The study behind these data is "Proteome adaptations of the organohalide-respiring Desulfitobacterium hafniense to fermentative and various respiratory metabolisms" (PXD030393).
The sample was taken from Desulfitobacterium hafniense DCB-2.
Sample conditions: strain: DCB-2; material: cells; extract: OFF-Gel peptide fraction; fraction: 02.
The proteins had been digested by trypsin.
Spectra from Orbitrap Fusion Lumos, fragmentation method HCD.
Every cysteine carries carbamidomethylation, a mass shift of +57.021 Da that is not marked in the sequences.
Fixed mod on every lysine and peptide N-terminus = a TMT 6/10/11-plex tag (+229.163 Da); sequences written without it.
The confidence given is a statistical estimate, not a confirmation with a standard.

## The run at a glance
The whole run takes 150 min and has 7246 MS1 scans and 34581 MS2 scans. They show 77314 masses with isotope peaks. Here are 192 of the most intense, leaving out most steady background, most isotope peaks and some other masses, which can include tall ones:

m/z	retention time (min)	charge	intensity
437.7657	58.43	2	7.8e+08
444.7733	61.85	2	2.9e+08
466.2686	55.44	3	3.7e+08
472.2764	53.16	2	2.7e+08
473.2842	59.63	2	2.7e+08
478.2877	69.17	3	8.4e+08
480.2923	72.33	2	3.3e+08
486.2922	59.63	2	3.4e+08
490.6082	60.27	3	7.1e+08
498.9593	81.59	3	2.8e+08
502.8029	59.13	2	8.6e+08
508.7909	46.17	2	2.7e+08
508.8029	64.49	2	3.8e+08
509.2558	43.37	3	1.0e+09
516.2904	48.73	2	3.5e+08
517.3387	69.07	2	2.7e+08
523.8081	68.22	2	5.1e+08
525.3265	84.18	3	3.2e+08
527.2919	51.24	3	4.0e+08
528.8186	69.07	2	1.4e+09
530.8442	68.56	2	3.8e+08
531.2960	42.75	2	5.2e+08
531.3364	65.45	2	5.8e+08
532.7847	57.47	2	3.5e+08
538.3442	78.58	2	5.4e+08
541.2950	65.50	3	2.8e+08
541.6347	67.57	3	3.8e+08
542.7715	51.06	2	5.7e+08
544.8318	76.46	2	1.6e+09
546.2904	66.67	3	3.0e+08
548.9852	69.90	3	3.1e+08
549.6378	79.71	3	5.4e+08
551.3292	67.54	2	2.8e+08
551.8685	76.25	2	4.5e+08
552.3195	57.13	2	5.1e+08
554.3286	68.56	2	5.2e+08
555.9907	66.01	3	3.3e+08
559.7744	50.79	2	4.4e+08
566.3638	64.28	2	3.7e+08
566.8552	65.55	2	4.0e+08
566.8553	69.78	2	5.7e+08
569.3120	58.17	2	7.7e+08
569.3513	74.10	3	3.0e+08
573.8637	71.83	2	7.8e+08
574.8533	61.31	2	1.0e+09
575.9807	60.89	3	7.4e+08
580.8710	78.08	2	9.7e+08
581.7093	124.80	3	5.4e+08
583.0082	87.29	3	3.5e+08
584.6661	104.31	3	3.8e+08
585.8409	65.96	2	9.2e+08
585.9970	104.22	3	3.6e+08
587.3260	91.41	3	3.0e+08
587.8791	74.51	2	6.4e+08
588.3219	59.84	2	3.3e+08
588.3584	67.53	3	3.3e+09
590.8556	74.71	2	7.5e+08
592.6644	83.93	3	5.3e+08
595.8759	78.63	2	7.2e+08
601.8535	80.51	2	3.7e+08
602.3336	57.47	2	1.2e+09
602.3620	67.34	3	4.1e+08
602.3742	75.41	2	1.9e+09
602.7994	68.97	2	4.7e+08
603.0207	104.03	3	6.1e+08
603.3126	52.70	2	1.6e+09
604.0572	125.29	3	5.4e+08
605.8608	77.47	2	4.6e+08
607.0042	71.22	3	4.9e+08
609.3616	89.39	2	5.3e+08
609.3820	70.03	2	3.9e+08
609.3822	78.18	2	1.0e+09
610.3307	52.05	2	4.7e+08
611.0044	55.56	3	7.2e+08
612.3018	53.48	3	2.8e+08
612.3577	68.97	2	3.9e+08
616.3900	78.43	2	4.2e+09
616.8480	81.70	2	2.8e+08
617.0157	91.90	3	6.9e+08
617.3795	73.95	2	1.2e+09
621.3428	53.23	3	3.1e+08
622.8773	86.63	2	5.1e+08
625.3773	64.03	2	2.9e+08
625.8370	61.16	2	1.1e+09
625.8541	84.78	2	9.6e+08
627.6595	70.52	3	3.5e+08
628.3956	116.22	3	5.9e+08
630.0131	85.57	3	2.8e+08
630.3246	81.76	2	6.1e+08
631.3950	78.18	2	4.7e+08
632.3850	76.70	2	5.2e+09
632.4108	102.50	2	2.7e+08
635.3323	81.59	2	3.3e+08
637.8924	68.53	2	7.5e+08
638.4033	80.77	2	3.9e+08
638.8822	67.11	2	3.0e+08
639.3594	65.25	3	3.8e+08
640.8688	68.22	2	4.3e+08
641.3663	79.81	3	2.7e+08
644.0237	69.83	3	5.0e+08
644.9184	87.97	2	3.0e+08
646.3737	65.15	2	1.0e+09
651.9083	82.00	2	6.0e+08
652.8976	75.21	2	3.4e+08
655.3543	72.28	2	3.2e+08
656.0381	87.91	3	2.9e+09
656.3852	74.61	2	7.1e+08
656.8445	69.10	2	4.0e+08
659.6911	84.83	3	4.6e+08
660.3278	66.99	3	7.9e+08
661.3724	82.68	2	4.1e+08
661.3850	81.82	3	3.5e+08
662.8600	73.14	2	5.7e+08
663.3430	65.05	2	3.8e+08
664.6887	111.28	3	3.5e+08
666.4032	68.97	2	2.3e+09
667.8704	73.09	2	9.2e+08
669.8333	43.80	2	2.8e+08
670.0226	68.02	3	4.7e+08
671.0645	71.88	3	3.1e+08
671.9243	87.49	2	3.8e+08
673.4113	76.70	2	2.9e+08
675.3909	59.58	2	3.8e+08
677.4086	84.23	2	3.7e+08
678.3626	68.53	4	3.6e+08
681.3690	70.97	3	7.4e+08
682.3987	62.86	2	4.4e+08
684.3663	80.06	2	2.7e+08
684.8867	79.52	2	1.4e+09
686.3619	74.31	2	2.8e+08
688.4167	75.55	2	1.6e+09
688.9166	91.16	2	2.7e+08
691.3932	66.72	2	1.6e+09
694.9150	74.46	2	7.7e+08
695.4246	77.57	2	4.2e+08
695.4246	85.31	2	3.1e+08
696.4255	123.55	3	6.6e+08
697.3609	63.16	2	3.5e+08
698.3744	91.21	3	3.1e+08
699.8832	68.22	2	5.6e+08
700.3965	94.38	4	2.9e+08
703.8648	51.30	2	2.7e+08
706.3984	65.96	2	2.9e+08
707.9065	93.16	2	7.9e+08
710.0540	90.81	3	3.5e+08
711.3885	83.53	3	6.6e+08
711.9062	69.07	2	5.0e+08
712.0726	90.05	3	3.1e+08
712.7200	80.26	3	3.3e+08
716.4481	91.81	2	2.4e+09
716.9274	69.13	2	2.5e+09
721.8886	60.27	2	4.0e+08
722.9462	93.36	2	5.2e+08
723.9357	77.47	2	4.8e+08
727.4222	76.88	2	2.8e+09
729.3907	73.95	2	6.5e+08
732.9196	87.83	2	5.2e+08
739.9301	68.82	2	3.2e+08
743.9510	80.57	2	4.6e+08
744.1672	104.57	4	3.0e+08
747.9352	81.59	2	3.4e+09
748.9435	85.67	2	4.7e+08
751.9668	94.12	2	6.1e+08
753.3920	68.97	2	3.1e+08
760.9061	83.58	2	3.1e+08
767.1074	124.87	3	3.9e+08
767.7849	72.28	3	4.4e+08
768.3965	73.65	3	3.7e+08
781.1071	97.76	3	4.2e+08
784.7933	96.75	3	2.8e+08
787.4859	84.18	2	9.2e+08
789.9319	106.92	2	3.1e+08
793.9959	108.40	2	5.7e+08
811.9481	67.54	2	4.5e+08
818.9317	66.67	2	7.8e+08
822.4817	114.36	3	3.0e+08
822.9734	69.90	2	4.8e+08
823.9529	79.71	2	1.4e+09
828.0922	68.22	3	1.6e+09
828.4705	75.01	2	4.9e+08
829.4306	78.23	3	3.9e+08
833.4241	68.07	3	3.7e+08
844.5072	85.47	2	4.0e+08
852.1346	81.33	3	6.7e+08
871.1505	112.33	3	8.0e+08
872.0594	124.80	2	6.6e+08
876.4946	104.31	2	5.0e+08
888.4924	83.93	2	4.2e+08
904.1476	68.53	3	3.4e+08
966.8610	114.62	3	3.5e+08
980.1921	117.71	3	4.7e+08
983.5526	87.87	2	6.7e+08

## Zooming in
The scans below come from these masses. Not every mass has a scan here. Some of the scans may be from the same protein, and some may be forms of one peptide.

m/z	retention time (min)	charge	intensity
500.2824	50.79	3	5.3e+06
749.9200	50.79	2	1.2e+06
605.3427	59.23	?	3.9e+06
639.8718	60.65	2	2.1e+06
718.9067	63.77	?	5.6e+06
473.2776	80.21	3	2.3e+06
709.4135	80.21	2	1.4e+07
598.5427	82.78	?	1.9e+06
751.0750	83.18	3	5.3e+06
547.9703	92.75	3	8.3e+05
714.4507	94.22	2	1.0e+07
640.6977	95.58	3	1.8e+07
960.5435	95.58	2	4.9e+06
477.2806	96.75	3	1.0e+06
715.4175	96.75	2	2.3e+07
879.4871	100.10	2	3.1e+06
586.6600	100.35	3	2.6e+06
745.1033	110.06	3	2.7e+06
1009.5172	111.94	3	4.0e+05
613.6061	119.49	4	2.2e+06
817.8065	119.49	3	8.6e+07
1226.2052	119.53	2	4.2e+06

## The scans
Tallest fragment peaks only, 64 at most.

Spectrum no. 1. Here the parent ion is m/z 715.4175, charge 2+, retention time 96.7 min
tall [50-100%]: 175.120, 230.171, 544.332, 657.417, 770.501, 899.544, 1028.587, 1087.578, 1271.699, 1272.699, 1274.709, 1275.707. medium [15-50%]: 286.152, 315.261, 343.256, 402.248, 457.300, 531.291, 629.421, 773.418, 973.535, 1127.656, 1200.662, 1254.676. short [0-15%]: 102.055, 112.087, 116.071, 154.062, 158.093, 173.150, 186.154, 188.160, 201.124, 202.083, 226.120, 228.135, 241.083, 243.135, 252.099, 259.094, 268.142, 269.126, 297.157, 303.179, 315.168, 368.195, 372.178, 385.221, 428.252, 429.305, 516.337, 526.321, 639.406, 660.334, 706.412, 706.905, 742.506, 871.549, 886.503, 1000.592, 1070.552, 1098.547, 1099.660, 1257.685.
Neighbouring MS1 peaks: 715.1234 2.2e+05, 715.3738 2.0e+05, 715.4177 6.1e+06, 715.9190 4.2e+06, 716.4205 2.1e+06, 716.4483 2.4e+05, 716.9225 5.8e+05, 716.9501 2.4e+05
Top hit: LNSLIEEVQR, 99%
Protein: Initiation-control protein YabA (Dhaf_0063, B8FY27)
Fragment ions: 102.06 -> immonium E | 112.09 -> immonium R-NH3 | 158.09 -> y1-NH3 | 175.12 -> y1 | 201.12 -> internal SL | 202.08 -> internal NS | 228.14 -> internal VQ | 230.17 -> tag ion | 241.08 -> internal EE-H2O | 243.14 -> internal IE | 259.09 -> internal EE | 286.15 -> y2-NH3 | 297.16 -> internal NSL-H2O | 303.18 -> y2 | 315.17 -> internal NSL | 315.26 -> a1 | 343.26 -> b1 | 372.18 -> internal IEE | 385.22 -> y3-NH3 | 402.25 -> y3 | 428.25 -> internal NSLI | 429.31 -> a2 | 457.30 -> b2 | 516.34 -> a3 | 526.32 -> b3-H2O | 531.29 -> y4 | 544.33 -> b3 | 629.42 -> a4 | 639.41 -> b4-H2O | 657.42 -> b4 | 660.33 -> y5 | 706.41 -> prec-H2O(2+) | 706.91 -> prec-NH3(2+) | 742.51 -> a5 | 770.50 -> b5 | 773.42 -> y6 | 871.55 -> a6 | 886.50 -> y7 | 899.54 -> b6 | 973.54 -> y8 | 1000.59 -> a7 | 1028.59 -> b7 | 1070.55 -> y9-NH3 | 1087.58 -> y9 | 1099.66 -> a8 | 1127.66 -> b8

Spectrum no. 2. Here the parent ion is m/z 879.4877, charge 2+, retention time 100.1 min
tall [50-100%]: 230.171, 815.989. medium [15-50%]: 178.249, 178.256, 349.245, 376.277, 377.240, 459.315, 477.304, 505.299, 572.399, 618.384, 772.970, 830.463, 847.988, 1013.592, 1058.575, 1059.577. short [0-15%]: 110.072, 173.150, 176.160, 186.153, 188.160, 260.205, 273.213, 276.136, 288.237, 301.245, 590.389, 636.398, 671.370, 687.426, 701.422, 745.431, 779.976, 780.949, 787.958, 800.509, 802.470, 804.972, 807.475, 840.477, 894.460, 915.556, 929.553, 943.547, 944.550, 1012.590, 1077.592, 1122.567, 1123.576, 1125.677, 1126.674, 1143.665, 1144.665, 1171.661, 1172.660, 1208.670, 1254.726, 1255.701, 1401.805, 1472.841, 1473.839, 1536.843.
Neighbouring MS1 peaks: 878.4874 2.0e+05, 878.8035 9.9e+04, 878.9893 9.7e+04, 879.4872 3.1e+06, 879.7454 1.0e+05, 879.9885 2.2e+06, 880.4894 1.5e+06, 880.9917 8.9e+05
Top hit: FQLM(ox)EIDIM(ox)K, 99%
Protein: Uncharacterized protein (Dhaf_2778, B8FX83)
Fragment ions: 230.17 -> tag ion | 349.25 -> a1 | 376.28 -> y1 | 377.24 -> b1 | 459.32 -> y2-CH4SO | 477.30 -> a2 | 505.30 -> b2 | 572.40 -> y3-CH4SO | 590.39 -> a3 | 618.38 -> b3 | 636.40 -> y3 | 687.43 -> y4-CH4SO | 701.42 -> b4-CH4SO | 800.51 -> y5-CH4SO | 830.46 -> b5-CH4SO | 894.46 -> b5 | 929.55 -> y6-CH4SO | 943.55 -> b6-CH4SO | 944.55 -> b6-CH4SO M+1 | 1058.58 -> b7-CH4SO | 1122.57 -> b7 | 1171.66 -> b8-CH4SO

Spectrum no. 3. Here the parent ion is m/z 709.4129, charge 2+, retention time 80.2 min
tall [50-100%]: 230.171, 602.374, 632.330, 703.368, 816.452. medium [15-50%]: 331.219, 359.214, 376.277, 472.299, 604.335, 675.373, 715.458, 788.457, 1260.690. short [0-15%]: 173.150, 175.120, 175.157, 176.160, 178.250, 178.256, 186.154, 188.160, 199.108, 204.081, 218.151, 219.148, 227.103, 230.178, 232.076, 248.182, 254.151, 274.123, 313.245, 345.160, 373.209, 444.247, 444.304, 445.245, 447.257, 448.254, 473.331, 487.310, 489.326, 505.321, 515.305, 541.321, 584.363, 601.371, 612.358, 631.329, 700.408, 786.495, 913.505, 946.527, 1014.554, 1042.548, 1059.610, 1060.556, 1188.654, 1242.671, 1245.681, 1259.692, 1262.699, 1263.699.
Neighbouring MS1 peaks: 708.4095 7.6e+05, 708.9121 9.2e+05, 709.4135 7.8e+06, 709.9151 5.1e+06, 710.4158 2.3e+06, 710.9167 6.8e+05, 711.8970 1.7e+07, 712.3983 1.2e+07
Top hit: ELCALPEK, 99%
Protein: Initiation-control protein YabA (Dhaf_0063, B8FY27)
Fragment ions: 199.11 -> internal PE-CO | 204.08 -> internal CA-CO | 227.10 -> internal PE | 230.17 -> tag ion | 232.08 -> internal CA | 274.12 -> internal LC | 331.22 -> a1 | 345.16 -> internal LCA | 359.21 -> b1 | 376.28 -> y1 | 444.30 -> a2 | 472.30 -> b2 | 487.31 -> y2-H2O | 505.32 -> y2 | 584.36 -> y3-H2O | 602.37 -> y3 | 604.34 -> a3 | 632.33 -> b3 | 675.37 -> a4 | 700.41 -> prec-H2O(2+) | 703.37 -> b4 | 715.46 -> y4 | 786.50 -> y5 | 788.46 -> a5 | 816.45 -> b5 | 913.51 -> b6 | 946.53 -> y6 | 1014.55 -> a7 | 1042.55 -> b7 | 1059.61 -> y7

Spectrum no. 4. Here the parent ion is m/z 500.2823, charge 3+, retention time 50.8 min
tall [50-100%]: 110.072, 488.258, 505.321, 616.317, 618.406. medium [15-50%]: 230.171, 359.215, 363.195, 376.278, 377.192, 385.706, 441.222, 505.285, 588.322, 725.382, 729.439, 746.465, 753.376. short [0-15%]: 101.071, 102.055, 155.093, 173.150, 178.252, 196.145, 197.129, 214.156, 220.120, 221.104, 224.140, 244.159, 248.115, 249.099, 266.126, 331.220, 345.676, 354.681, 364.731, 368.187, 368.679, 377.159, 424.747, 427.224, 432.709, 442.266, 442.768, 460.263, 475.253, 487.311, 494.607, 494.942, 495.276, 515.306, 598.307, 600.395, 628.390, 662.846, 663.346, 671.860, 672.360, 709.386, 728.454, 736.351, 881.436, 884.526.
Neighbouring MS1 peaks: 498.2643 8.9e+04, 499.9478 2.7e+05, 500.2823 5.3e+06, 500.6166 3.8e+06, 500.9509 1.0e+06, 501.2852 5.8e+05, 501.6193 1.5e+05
Top hit: EEQHQLEK, 99%
Protein: Uncharacterized protein (Dhaf_0629, B8FV49)
Fragment ions: 101.07 -> immonium Q | 102.06 -> immonium E | 110.07 -> immonium H | 230.17 -> tag ion | 244.16 -> y2-H2O(2+) | 266.13 -> internal QH | 331.22 -> a1 | 359.22 -> b1 | 364.73 -> y4-H2O(2+) | 368.19 -> b4-H2O(2+) | 368.68 -> b4-NH3(2+) | 376.28 -> y1 | 377.19 -> b4(2+) | 432.71 -> b5-NH3(2+) | 441.22 -> b5(2+) | 442.27 -> y5(2+) | 442.77 -> y5(2+) M+1 | 460.26 -> a2 | 487.31 -> y2-H2O | 488.26 -> b2 | 494.61 -> prec-NH3(3+) | 505.32 -> y2 | 588.32 -> a3 | 598.31 -> b3-H2O | 600.40 -> y3-H2O | 616.32 -> b3 | 618.41 -> y3 | 725.38 -> a4 | 728.45 -> y4-H2O | 729.44 -> y4-NH3 | 736.35 -> b4-NH3 | 746.47 -> y4 | 753.38 -> b4 | 881.44 -> b5

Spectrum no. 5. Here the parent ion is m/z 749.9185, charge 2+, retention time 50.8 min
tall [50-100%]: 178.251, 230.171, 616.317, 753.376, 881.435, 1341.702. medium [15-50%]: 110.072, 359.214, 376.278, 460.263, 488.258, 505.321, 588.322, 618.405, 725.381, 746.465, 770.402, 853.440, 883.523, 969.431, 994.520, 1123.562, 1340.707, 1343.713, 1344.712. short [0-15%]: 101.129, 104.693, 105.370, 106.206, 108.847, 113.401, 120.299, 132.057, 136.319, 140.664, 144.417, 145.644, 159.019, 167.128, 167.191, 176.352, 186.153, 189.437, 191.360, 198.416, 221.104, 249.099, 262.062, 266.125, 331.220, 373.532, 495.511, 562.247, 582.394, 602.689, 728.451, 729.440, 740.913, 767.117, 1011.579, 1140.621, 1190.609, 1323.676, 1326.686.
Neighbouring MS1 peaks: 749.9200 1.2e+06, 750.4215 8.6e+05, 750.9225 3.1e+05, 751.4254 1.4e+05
Same neutral mass as scan 4, in a different charge state and at about the same time. The peaks in common include that scan's b2, b3, b4, b5, y1, y2, y3 and y4.
Top hit: EEQHQLEK, 99%
Protein: Uncharacterized protein (Dhaf_0629, B8FV49)
Fragment ions: 110.07 -> immonium H | 230.17 -> tag ion | 266.13 -> internal QH | 331.22 -> a1 | 359.21 -> b1 | 376.28 -> y1 | 460.26 -> a2 | 488.26 -> b2 | 505.32 -> y2 | 588.32 -> a3 | 616.32 -> b3 | 618.41 -> y3 | 725.38 -> a4 | 728.45 -> y4-H2O | 729.44 -> y4-NH3 | 740.91 -> prec-H2O(2+) | 746.47 -> y4 | 753.38 -> b4 | 853.44 -> a5 | 881.44 -> b5 | 883.52 -> y5 | 994.52 -> b6 | 1011.58 -> y6 | 1123.56 -> b7 | 1140.62 -> y7

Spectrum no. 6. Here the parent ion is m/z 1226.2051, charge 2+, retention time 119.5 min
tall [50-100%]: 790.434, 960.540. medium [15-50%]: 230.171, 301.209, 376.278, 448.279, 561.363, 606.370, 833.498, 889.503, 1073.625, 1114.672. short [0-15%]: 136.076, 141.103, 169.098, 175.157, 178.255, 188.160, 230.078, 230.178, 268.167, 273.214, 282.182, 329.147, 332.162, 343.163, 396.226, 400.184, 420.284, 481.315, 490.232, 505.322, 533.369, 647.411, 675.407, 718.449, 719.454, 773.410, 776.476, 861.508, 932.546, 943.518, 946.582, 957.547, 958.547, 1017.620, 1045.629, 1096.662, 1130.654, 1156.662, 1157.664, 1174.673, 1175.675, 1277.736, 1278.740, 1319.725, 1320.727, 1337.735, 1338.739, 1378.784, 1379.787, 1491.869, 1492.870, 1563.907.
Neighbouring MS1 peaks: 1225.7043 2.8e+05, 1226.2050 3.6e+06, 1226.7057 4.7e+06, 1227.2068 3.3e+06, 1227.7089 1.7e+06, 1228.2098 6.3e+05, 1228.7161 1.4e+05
Top hit: AFLNDVAITYPAIGGLTEK, 99%
Protein: L-lactate permease (Dhaf_3391, B8G2Q9)
Fragment ions: 136.08 -> immonium Y | 141.10 -> internal PA-CO | 169.10 -> internal PA | 230.08 -> internal ND | 230.17 -> tag ion | 273.21 -> a1 | 282.18 -> internal PAI | 301.21 -> b1 | 329.15 -> internal NDV | 332.16 -> internal YPA | 343.16 -> internal LND | 376.28 -> y1 | 396.23 -> internal PAIGG | 400.18 -> internal NDVA | 420.28 -> a2 | 448.28 -> b2 | 490.23 -> internal FLND | 505.32 -> y2 | 533.37 -> a3 | 561.36 -> b3 | 606.37 -> y3 | 647.41 -> a4 | 675.41 -> b4 | 719.45 -> y4 | 773.41 -> b5-NH3 | 776.48 -> y5 | 790.43 -> b5 | 833.50 -> y6 | 861.51 -> a6 | 889.50 -> b6 | 932.55 -> a7 | 943.52 -> b7-NH3 | 946.58 -> y7 | 960.54 -> b7 | 1017.62 -> y8 | 1045.63 -> a8 | 1073.63 -> b8 | 1096.66 -> y9-H2O | 1114.67 -> y9 | 1156.66 -> b9-H2O | 1157.66 -> b9-H2O M+1 | 1174.67 -> b9 | 1175.68 -> b9 M+1 | 1277.74 -> y10 | 1278.74 -> y10 M+1 | 1319.73 -> b10-H2O | 1320.73 -> b10-H2O M+1 | 1337.74 -> b10 | 1338.74 -> b10 M+1 | 1378.78 -> y11 | 1379.79 -> y11 M+1 | 1491.87 -> y12 | 1492.87 -> y12 M+1

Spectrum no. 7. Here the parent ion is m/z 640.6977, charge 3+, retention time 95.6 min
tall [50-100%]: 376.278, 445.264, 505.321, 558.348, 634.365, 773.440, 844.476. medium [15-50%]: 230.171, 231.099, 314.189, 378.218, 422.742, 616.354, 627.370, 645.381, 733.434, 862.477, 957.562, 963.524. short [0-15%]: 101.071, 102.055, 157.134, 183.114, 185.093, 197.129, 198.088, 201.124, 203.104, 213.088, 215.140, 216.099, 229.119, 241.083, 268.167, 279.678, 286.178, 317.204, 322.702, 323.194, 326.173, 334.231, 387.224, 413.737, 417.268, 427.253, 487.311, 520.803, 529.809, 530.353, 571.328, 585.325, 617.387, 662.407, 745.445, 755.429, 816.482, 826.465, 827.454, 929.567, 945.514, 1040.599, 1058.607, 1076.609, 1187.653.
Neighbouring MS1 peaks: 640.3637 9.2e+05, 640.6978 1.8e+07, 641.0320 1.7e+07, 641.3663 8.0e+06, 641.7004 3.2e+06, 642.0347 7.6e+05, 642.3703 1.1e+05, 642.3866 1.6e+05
Top hit: SQLSQALTEVEEK, 99%
Protein: Initiation-control protein YabA (Dhaf_0063, B8FY27)
Fragment ions: 101.07 -> immonium Q | 102.06 -> immonium E | 183.11 -> internal LS-H2O | 197.13 -> internal LT-H2O | 198.09 -> internal SQ-H2O | 201.12 -> internal LS | 203.10 -> internal TE-CO | 213.09 -> internal TE-H2O | 215.14 -> internal LT | 216.10 -> internal SQ | 229.12 -> internal EV | 230.17 -> tag ion | 231.10 -> internal TE | 268.17 -> internal ALT-H2O | 286.18 -> internal ALT | 317.20 -> b1 | 376.28 -> y1 | 417.27 -> a2 | 427.25 -> b2-H2O | 445.26 -> b2 | 487.31 -> y2-H2O | 505.32 -> y2 | 530.35 -> a3 | 558.35 -> b3 | 616.35 -> y3-H2O | 617.39 -> a4 | 627.37 -> b4-H2O | 634.37 -> y3 | 645.38 -> b4 | 733.43 -> y4 | 745.45 -> a5 | 755.43 -> b5-H2O | 773.44 -> b5 | 816.48 -> a6 | 826.47 -> b6-H2O | 827.45 -> b6-NH3 | 844.48 -> b6 | 862.48 -> y5 | 929.57 -> a7 | 945.51 -> y6-H2O | 957.56 -> b7 | 963.52 -> y6 | 1040.60 -> b8-H2O | 1058.61 -> b8 | 1076.61 -> y7 | 1187.65 -> b9

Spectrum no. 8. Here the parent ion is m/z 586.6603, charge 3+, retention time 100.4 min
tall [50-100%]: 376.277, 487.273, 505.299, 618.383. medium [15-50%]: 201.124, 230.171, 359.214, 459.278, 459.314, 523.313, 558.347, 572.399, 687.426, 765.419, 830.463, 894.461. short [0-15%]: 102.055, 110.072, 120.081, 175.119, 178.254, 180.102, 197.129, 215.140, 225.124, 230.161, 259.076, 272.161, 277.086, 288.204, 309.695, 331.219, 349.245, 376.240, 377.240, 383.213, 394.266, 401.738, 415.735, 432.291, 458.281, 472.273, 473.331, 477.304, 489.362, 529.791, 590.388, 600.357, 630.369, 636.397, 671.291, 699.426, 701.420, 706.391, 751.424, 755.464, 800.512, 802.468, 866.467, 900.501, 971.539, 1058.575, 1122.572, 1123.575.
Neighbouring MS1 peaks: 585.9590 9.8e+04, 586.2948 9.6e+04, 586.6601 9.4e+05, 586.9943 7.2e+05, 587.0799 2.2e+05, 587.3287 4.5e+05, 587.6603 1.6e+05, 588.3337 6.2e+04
The same neutral mass as scan 2, at another charge and at about the same time. Shared peaks include scan 2's b1, b2, b3, b5, b7, y1 and y3.
Top hit: FQLM(ox)EIDIM(ox)K, 99%
Protein: Uncharacterized protein (Dhaf_2778, B8FX83)
Fragment ions: 102.06 -> immonium E | 120.08 -> immonium F | 230.17 -> tag ion | 349.25 -> a1 | 376.28 -> y1 | 377.24 -> b1 | 459.31 -> y2-CH4SO | 477.30 -> a2 | 505.30 -> b2 | 523.31 -> y2 | 572.40 -> y3-CH4SO | 590.39 -> a3 | 618.38 -> b3 | 636.40 -> y3 | 687.43 -> y4-CH4SO | 701.42 -> b4-CH4SO | 751.42 -> y4 | 765.42 -> b4 | 800.51 -> y5-CH4SO | 830.46 -> b5-CH4SO | 866.47 -> a5 | 894.46 -> b5 | 1058.58 -> b7-CH4SO | 1122.57 -> b7 | 1123.58 -> b7 M+1

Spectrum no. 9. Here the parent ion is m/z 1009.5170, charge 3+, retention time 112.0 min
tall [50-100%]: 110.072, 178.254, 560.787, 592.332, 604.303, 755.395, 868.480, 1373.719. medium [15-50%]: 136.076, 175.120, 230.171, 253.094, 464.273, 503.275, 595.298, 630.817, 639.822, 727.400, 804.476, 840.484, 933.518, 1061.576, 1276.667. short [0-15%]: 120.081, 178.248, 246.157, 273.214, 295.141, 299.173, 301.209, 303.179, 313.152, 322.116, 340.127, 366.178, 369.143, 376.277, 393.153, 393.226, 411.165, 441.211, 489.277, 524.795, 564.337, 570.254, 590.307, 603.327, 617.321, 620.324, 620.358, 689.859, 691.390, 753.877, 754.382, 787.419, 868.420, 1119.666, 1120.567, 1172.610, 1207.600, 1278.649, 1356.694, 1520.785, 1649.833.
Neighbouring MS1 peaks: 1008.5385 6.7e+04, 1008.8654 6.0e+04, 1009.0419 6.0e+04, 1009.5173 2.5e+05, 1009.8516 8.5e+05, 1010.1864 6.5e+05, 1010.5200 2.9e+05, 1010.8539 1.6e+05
Top hit: AYQYLHDSAVEFPSQQELANIFAR, 99%
Protein: Demethylmenaquinone methyltransferase (menG, Q24W96)
Fragment ions: 110.07 -> immonium H | 120.08 -> immonium F | 136.08 -> immonium Y | 175.12 -> y1 | 230.17 -> tag ion | 246.16 -> y2 | 253.09 -> internal HD | 273.21 -> a1 | 295.14 -> internal PSQ-H2O | 299.17 -> internal LAN | 301.21 -> b1 | 313.15 -> internal PSQ | 322.12 -> internal HDS-H2O | 340.13 -> internal HDS | 366.18 -> internal LHD | 393.23 -> y3 | 411.17 -> internal HDSA | 441.21 -> internal PSQQ | 464.27 -> b2 | 503.28 -> b6(2+) | 560.79 -> b7(2+) | 564.34 -> a3 | 570.25 -> internal PSQQE | 592.33 -> b3 | 595.30 -> b8-H2O(2+) | 603.33 -> y5-NH3 | 604.30 -> b8(2+) | 620.36 -> y5 | 630.82 -> b9-H2O(2+) | 639.82 -> b9(2+) | 691.39 -> y6 | 727.40 -> a4 | 753.88 -> b11(2+) | 754.38 -> b11(2+) M+1 | 755.40 -> b4 | 804.48 -> y7 | 840.48 -> a5 | 868.48 -> b5 | 933.52 -> y8 | 1061.58 -> y9 | 1120.57 -> b7 | 1172.61 -> y10-NH3 | 1207.60 -> b8 | 1276.67 -> y11 | 1356.69 -> y12-NH3 | 1373.72 -> y12 | 1520.79 -> y13 | 1649.83 -> y14

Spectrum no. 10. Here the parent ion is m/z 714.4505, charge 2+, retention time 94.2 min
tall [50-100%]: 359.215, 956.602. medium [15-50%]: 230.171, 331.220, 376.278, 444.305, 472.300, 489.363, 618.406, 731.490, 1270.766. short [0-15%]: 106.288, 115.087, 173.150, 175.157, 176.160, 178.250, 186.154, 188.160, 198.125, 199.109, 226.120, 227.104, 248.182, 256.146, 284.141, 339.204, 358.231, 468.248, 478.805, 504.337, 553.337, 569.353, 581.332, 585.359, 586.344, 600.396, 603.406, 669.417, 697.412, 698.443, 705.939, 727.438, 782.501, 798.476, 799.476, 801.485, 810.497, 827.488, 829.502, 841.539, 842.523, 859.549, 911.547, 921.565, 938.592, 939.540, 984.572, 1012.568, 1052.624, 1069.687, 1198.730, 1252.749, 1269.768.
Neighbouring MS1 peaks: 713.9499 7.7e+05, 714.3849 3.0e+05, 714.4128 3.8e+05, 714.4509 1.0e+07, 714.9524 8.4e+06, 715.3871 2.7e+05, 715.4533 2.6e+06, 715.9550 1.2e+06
Top hit: EIPQLELK, 99%
Protein: L-aspartate oxidase (Dhaf_0157, B8FZE2)
Fragment ions: 198.13 -> internal PQ-CO | 226.12 -> internal PQ | 230.17 -> tag ion | 331.22 -> a1 | 339.20 -> internal IPQ | 359.22 -> b1 | 376.28 -> y1 | 444.31 -> a2 | 468.25 -> internal PQLE | 472.30 -> b2 | 478.81 -> y6(2+) | 489.36 -> y2 | 569.35 -> b3 | 581.33 -> internal PQLEL | 600.40 -> y3-H2O | 618.41 -> y3 | 669.42 -> a4 | 697.41 -> b4 | 705.94 -> prec-NH3(2+) | 731.49 -> y4 | 782.50 -> a5 | 810.50 -> b5 | 841.54 -> y5-H2O | 842.52 -> y5-NH3 | 859.55 -> y5 | 911.55 -> a6 | 938.59 -> y6-H2O | 939.54 -> b6 | 956.60 -> y6 | 1052.62 -> b7 | 1069.69 -> y7

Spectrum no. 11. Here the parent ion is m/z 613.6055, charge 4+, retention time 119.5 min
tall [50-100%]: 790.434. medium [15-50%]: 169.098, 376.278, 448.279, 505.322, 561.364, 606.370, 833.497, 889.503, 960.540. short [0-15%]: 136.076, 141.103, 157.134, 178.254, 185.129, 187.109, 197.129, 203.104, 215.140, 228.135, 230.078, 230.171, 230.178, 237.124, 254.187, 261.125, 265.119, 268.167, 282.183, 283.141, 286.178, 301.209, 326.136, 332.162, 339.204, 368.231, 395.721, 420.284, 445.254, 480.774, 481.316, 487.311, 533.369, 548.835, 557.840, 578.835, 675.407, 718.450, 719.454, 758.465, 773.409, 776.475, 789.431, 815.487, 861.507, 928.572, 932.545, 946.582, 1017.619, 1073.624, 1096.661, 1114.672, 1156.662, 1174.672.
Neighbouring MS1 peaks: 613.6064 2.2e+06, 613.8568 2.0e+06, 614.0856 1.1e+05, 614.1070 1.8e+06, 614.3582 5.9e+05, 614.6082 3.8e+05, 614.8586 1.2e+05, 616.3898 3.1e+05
Same neutral mass as scan 6, at another charge and at about the same time. Recurring here: that scan's y2, y3, y4, y5, y6, y7, y8 and y9.
Top hit: AFLNDVAITYPAIGGLTEK, 99%
Protein: L-lactate permease (Dhaf_3391, B8G2Q9)
Fragment ions: 136.08 -> immonium Y | 141.10 -> internal PA-CO | 157.13 -> internal AI-CO | 169.10 -> internal PA | 185.13 -> internal AI | 197.13 -> internal IT-H2O | 215.14 -> internal IT | 228.14 -> internal LN | 230.08 -> internal ND | 230.17 -> tag ion | 237.12 -> internal TY-CO | 261.13 -> internal YP | 265.12 -> internal TY | 268.17 -> internal AIT-H2O | 282.18 -> internal PAI | 286.18 -> internal AIT | 301.21 -> b1 | 332.16 -> internal YPA | 339.20 -> internal PAIG | 376.28 -> y1 | 420.28 -> a2 | 448.28 -> b2 | 487.31 -> y2-H2O | 505.32 -> y2 | 533.37 -> a3 | 548.84 -> y9-H2O(2+) | 557.84 -> y9(2+) | 561.36 -> b3 | 606.37 -> y3 | 675.41 -> b4 | 719.45 -> y4 | 758.47 -> y5-H2O | 773.41 -> b5-NH3 | 776.48 -> y5 | 790.43 -> b5 | 815.49 -> y6-H2O | 833.50 -> y6 | 861.51 -> a6 | 889.50 -> b6 | 928.57 -> y7-H2O | 932.55 -> a7 | 946.58 -> y7 | 960.54 -> b7 | 1017.62 -> y8 | 1073.62 -> b8 | 1096.66 -> y9-H2O | 1114.67 -> y9 | 1156.66 -> b9-H2O | 1174.67 -> b9

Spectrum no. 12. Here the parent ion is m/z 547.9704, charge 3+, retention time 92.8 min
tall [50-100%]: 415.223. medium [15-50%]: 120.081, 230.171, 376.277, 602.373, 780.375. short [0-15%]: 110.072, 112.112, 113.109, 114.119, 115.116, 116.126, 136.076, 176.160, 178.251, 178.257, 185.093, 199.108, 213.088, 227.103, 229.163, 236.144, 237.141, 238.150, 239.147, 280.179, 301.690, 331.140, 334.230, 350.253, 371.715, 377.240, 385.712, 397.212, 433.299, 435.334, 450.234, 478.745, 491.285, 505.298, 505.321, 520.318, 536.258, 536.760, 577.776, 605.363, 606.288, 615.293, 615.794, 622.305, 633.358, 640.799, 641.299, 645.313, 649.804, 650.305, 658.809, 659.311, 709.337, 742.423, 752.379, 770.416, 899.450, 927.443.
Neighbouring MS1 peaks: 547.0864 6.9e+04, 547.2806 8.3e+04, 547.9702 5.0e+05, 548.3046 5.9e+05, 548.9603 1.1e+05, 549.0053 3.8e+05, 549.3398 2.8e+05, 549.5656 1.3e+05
Top hit: SW(kyn)DSAFIPEK, 85%
Protein: L-aspartate oxidase (Dhaf_0157, B8FZE2)
Fragment ions: 120.08 -> immonium F | 230.17 -> tag ion | 301.69 -> y3(2+) | 376.28 -> y1 | 505.32 -> y2 | 602.37 -> y3 | 622.31 -> b3 | 709.34 -> b4 | 752.38 -> a5 | 780.38 -> b5 | 899.45 -> a6 | 927.44 -> b6

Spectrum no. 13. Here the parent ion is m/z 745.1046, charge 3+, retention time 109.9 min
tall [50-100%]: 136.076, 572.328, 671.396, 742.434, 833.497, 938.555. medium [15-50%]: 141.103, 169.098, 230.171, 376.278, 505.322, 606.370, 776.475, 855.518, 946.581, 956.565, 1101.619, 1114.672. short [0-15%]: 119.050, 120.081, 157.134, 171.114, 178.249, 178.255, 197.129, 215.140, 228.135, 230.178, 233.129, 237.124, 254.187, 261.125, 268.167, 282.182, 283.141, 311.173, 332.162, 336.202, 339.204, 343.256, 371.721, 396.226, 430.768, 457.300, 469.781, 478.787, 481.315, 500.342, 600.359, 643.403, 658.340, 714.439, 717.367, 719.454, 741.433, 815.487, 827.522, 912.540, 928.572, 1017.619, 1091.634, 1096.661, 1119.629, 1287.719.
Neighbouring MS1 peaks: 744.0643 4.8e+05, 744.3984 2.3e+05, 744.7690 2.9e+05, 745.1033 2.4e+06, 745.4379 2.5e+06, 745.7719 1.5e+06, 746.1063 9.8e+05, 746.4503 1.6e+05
Against scan 11, this peptide measures about 218.10 Da lighter. Recurring here: scan 11's y2, y3, y4, y5, y6, y7, y8 and y9. Shifted by that mass: that scan's b3 to 343.26 (b1 here), b4 to 457.30 (b2 here), b5 to 572.33 (b3 here), b6 to 671.40 (b4 here), b7 to 742.43 (b5 here).
Top hit: LNDVAITYPAIGGLTEK, 99%
Protein: L-lactate permease (Dhaf_3391, B8G2Q9)
Fragment ions: 136.08 -> immonium Y | 141.10 -> internal PA-CO | 169.10 -> internal PA | 171.11 -> internal VA | 197.13 -> internal IT-H2O | 215.14 -> internal IT | 228.14 -> internal IGG | 230.17 -> tag ion | 233.13 -> internal YP-CO | 261.13 -> internal YP | 282.18 -> internal PAI | 332.16 -> internal YPA | 339.20 -> internal PAIG | 343.26 -> b1 | 376.28 -> y1 | 396.23 -> internal PAIGG | 457.30 -> b2 | 505.32 -> y2 | 572.33 -> b3 | 606.37 -> y3 | 643.40 -> a4 | 671.40 -> b4 | 714.44 -> a5 | 719.45 -> y4 | 742.43 -> b5 | 776.48 -> y5 | 815.49 -> y6-H2O | 827.52 -> a6 | 833.50 -> y6 | 855.52 -> b6 | 928.57 -> y7-H2O | 938.56 -> b7-H2O | 946.58 -> y7 | 956.57 -> b7 | 1017.62 -> y8 | 1091.63 -> a8 | 1096.66 -> y9-H2O | 1101.62 -> b8-H2O | 1114.67 -> y9 | 1119.63 -> b8 | 1287.72 -> b10

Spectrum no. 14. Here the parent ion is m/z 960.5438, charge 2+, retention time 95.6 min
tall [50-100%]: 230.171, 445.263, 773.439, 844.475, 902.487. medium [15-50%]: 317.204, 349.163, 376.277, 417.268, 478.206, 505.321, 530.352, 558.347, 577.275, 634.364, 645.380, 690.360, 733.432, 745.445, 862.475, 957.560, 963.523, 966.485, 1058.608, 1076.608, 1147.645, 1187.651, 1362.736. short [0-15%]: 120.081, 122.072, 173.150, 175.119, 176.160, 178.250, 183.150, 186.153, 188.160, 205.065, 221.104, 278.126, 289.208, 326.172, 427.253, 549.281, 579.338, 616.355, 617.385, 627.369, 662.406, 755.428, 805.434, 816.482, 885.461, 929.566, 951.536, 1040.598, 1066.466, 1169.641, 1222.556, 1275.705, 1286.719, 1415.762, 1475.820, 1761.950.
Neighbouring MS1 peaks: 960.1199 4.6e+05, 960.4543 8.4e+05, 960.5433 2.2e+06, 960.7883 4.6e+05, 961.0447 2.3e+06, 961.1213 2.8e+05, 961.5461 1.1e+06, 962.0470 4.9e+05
Same neutral mass as scan 7, in a different charge state and at about the same time. Recurring here: that scan's b9, y1, y2, y3, y4, y5, y6 and y7.
Top hit: SQLSQALTEVEEK, 99%
Protein: Initiation-control protein YabA (Dhaf_0063, B8FY27)
Fragment ions: 230.17 -> tag ion | 289.21 -> a1 | 317.20 -> b1 | 376.28 -> y1 | 417.27 -> a2 | 427.25 -> b2-H2O | 445.26 -> b2 | 505.32 -> y2 | 530.35 -> a3 | 558.35 -> b3 | 616.36 -> y3-H2O | 617.39 -> a4 | 627.37 -> b4-H2O | 634.36 -> y3 | 645.38 -> b4 | 733.43 -> y4 | 745.45 -> a5 | 755.43 -> b5-H2O | 773.44 -> b5 | 816.48 -> a6 | 844.48 -> b6 | 862.48 -> y5 | 929.57 -> a7 | 951.54 -> prec-H2O(2+) | 957.56 -> b7 | 963.52 -> y6 | 1040.60 -> b8-H2O | 1058.61 -> b8 | 1076.61 -> y7 | 1147.65 -> y8 | 1169.64 -> b9-H2O | 1187.65 -> b9 | 1275.71 -> y9 | 1286.72 -> b10 | 1362.74 -> y10 | 1415.76 -> b11 | 1475.82 -> y11

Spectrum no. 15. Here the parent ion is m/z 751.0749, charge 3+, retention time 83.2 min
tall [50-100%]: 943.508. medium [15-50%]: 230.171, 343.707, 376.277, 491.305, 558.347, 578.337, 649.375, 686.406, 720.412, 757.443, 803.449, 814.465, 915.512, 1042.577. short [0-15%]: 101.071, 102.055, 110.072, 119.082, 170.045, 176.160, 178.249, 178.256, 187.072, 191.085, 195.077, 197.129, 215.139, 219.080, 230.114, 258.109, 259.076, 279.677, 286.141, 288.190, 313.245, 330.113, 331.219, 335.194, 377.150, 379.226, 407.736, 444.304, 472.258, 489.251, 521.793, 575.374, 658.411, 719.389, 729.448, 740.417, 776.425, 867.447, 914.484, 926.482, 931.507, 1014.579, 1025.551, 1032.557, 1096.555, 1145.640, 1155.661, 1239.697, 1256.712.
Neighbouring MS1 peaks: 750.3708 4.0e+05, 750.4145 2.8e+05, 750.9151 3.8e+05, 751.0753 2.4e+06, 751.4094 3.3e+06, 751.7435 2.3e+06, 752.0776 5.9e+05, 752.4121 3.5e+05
Top hit: TLNQAGEVITQM(ox)AASDK, 99%
Protein: Uncharacterized protein (Dhaf_2778, B8FX83)
Fragment ions: 101.07 -> immonium Q | 102.06 -> immonium E | 187.07 -> internal GE | 191.09 -> internal M(ox)A-CO | 197.13 -> internal IT-H2O | 215.14 -> internal IT | 219.08 -> internal M(ox)A | 230.11 -> internal TQ | 230.17 -> tag ion | 258.11 -> internal AGE | 286.14 -> internal GEV | 331.22 -> b1 | 376.28 -> y1 | 377.15 -> internal TQM(ox) | 444.30 -> b2 | 489.25 -> y7-H2O(2+) | 491.31 -> y2 | 558.35 -> b3 | 578.34 -> y3 | 649.38 -> y4 | 658.41 -> a4 | 686.41 -> b4 | 720.41 -> y5 | 729.45 -> a5 | 740.42 -> b5-NH3 | 757.44 -> b5 | 803.45 -> y6-CH4SO | 814.47 -> b6 | 867.45 -> y6 | 915.51 -> a7 | 926.48 -> b7-NH3 | 931.51 -> y7-CH4SO | 943.51 -> b7 | 1014.58 -> a8 | 1025.55 -> b8-NH3 | 1032.56 -> y8-CH4SO | 1042.58 -> b8 | 1096.56 -> y8 | 1145.64 -> y9-CH4SO | 1155.66 -> b9 | 1256.71 -> b10

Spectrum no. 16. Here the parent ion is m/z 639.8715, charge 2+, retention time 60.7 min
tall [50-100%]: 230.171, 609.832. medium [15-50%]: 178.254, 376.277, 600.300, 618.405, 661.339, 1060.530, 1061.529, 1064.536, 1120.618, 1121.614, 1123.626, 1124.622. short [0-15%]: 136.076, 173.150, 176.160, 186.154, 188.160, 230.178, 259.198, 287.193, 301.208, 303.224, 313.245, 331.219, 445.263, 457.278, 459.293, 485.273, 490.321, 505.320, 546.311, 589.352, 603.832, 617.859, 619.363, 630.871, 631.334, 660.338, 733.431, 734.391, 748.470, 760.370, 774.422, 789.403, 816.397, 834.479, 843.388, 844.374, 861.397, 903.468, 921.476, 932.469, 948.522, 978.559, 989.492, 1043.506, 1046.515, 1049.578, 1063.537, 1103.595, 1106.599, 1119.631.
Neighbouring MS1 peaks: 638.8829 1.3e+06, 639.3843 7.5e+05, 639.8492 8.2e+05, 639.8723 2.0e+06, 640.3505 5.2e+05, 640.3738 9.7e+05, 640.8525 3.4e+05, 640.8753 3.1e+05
Top hit: TNTDLEK, 99%
Protein: Uncharacterized protein (Dhaf_0629, B8FV49)
Fragment ions: 230.17 -> tag ion | 303.22 -> a1 | 331.22 -> b1 | 376.28 -> y1 | 445.26 -> b2 | 505.32 -> y2 | 546.31 -> b3 | 618.41 -> y3 | 630.87 -> prec-H2O(2+) | 661.34 -> b4 | 733.43 -> y4 | 774.42 -> b5 | 834.48 -> y5 | 903.47 -> b6 | 948.52 -> y6

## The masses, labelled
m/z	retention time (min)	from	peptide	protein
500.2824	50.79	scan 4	EEQHQLEK	Uncharacterized protein (B8FV49)
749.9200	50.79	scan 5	EEQHQLEK	Uncharacterized protein (B8FV49)
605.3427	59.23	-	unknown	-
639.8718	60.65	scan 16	TNTDLEK	Uncharacterized protein (B8FV49)
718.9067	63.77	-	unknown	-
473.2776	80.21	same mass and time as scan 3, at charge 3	ELCALPEK	Initiation-control protein YabA (B8FY27)
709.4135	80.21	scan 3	ELCALPEK	Initiation-control protein YabA (B8FY27)
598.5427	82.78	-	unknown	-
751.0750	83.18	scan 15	TLNQAGEVITQM(ox)AASDK	Uncharacterized protein (B8FX83)
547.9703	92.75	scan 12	SW(kyn)DSAFIPEK	L-aspartate oxidase (B8FZE2)
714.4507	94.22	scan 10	EIPQLELK	L-aspartate oxidase (B8FZE2)
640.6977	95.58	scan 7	SQLSQALTEVEEK	Initiation-control protein YabA (B8FY27)
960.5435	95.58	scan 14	SQLSQALTEVEEK	Initiation-control protein YabA (B8FY27)
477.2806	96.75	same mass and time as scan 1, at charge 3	LNSLIEEVQR	Initiation-control protein YabA (B8FY27)
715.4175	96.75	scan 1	LNSLIEEVQR	Initiation-control protein YabA (B8FY27)
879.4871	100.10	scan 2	FQLM(ox)EIDIM(ox)K	Uncharacterized protein (B8FX83)
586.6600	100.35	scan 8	FQLM(ox)EIDIM(ox)K	Uncharacterized protein (B8FX83)
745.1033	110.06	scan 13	LNDVAITYPAIGGLTEK	L-lactate permease (B8G2Q9)
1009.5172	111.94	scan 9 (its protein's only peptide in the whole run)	AYQYLHDSAVEFPSQQELANIFAR	menG (rests on one peptide)
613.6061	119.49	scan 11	AFLNDVAITYPAIGGLTEK	L-lactate permease (B8G2Q9)
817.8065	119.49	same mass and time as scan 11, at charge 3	AFLNDVAITYPAIGGLTEK	L-lactate permease (B8G2Q9)
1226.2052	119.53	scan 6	AFLNDVAITYPAIGGLTEK	L-lactate permease (B8G2Q9)

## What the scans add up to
- Scans 1, 3, 7 and 14: 3 peptides of Initiation-control protein YabA (Dhaf_0063, B8FY27). These scans cover residues 2-24 and 42-49 of its 103 residues.
- Scans 2, 8 and 15: 2 peptides of Uncharacterized protein (Dhaf_2778, B8FX83). These scans cover residues 241-250 and 254-270 of its 417 residues.
- Scans 4, 5 and 16: 2 peptides of Uncharacterized protein (Dhaf_0629, B8FV49). These scans cover residues 193-199 and 237-244 of its 528 residues.
- Scans 6, 11 and 13: 2 peptides of L-lactate permease (Dhaf_3391, B8G2Q9). These scans cover residues 361-379 of its 623 residues.
- Scans 10 and 12: 2 peptides of L-aspartate oxidase (Dhaf_0157, B8FZE2). These scans cover residues 467-484 of its 541 residues.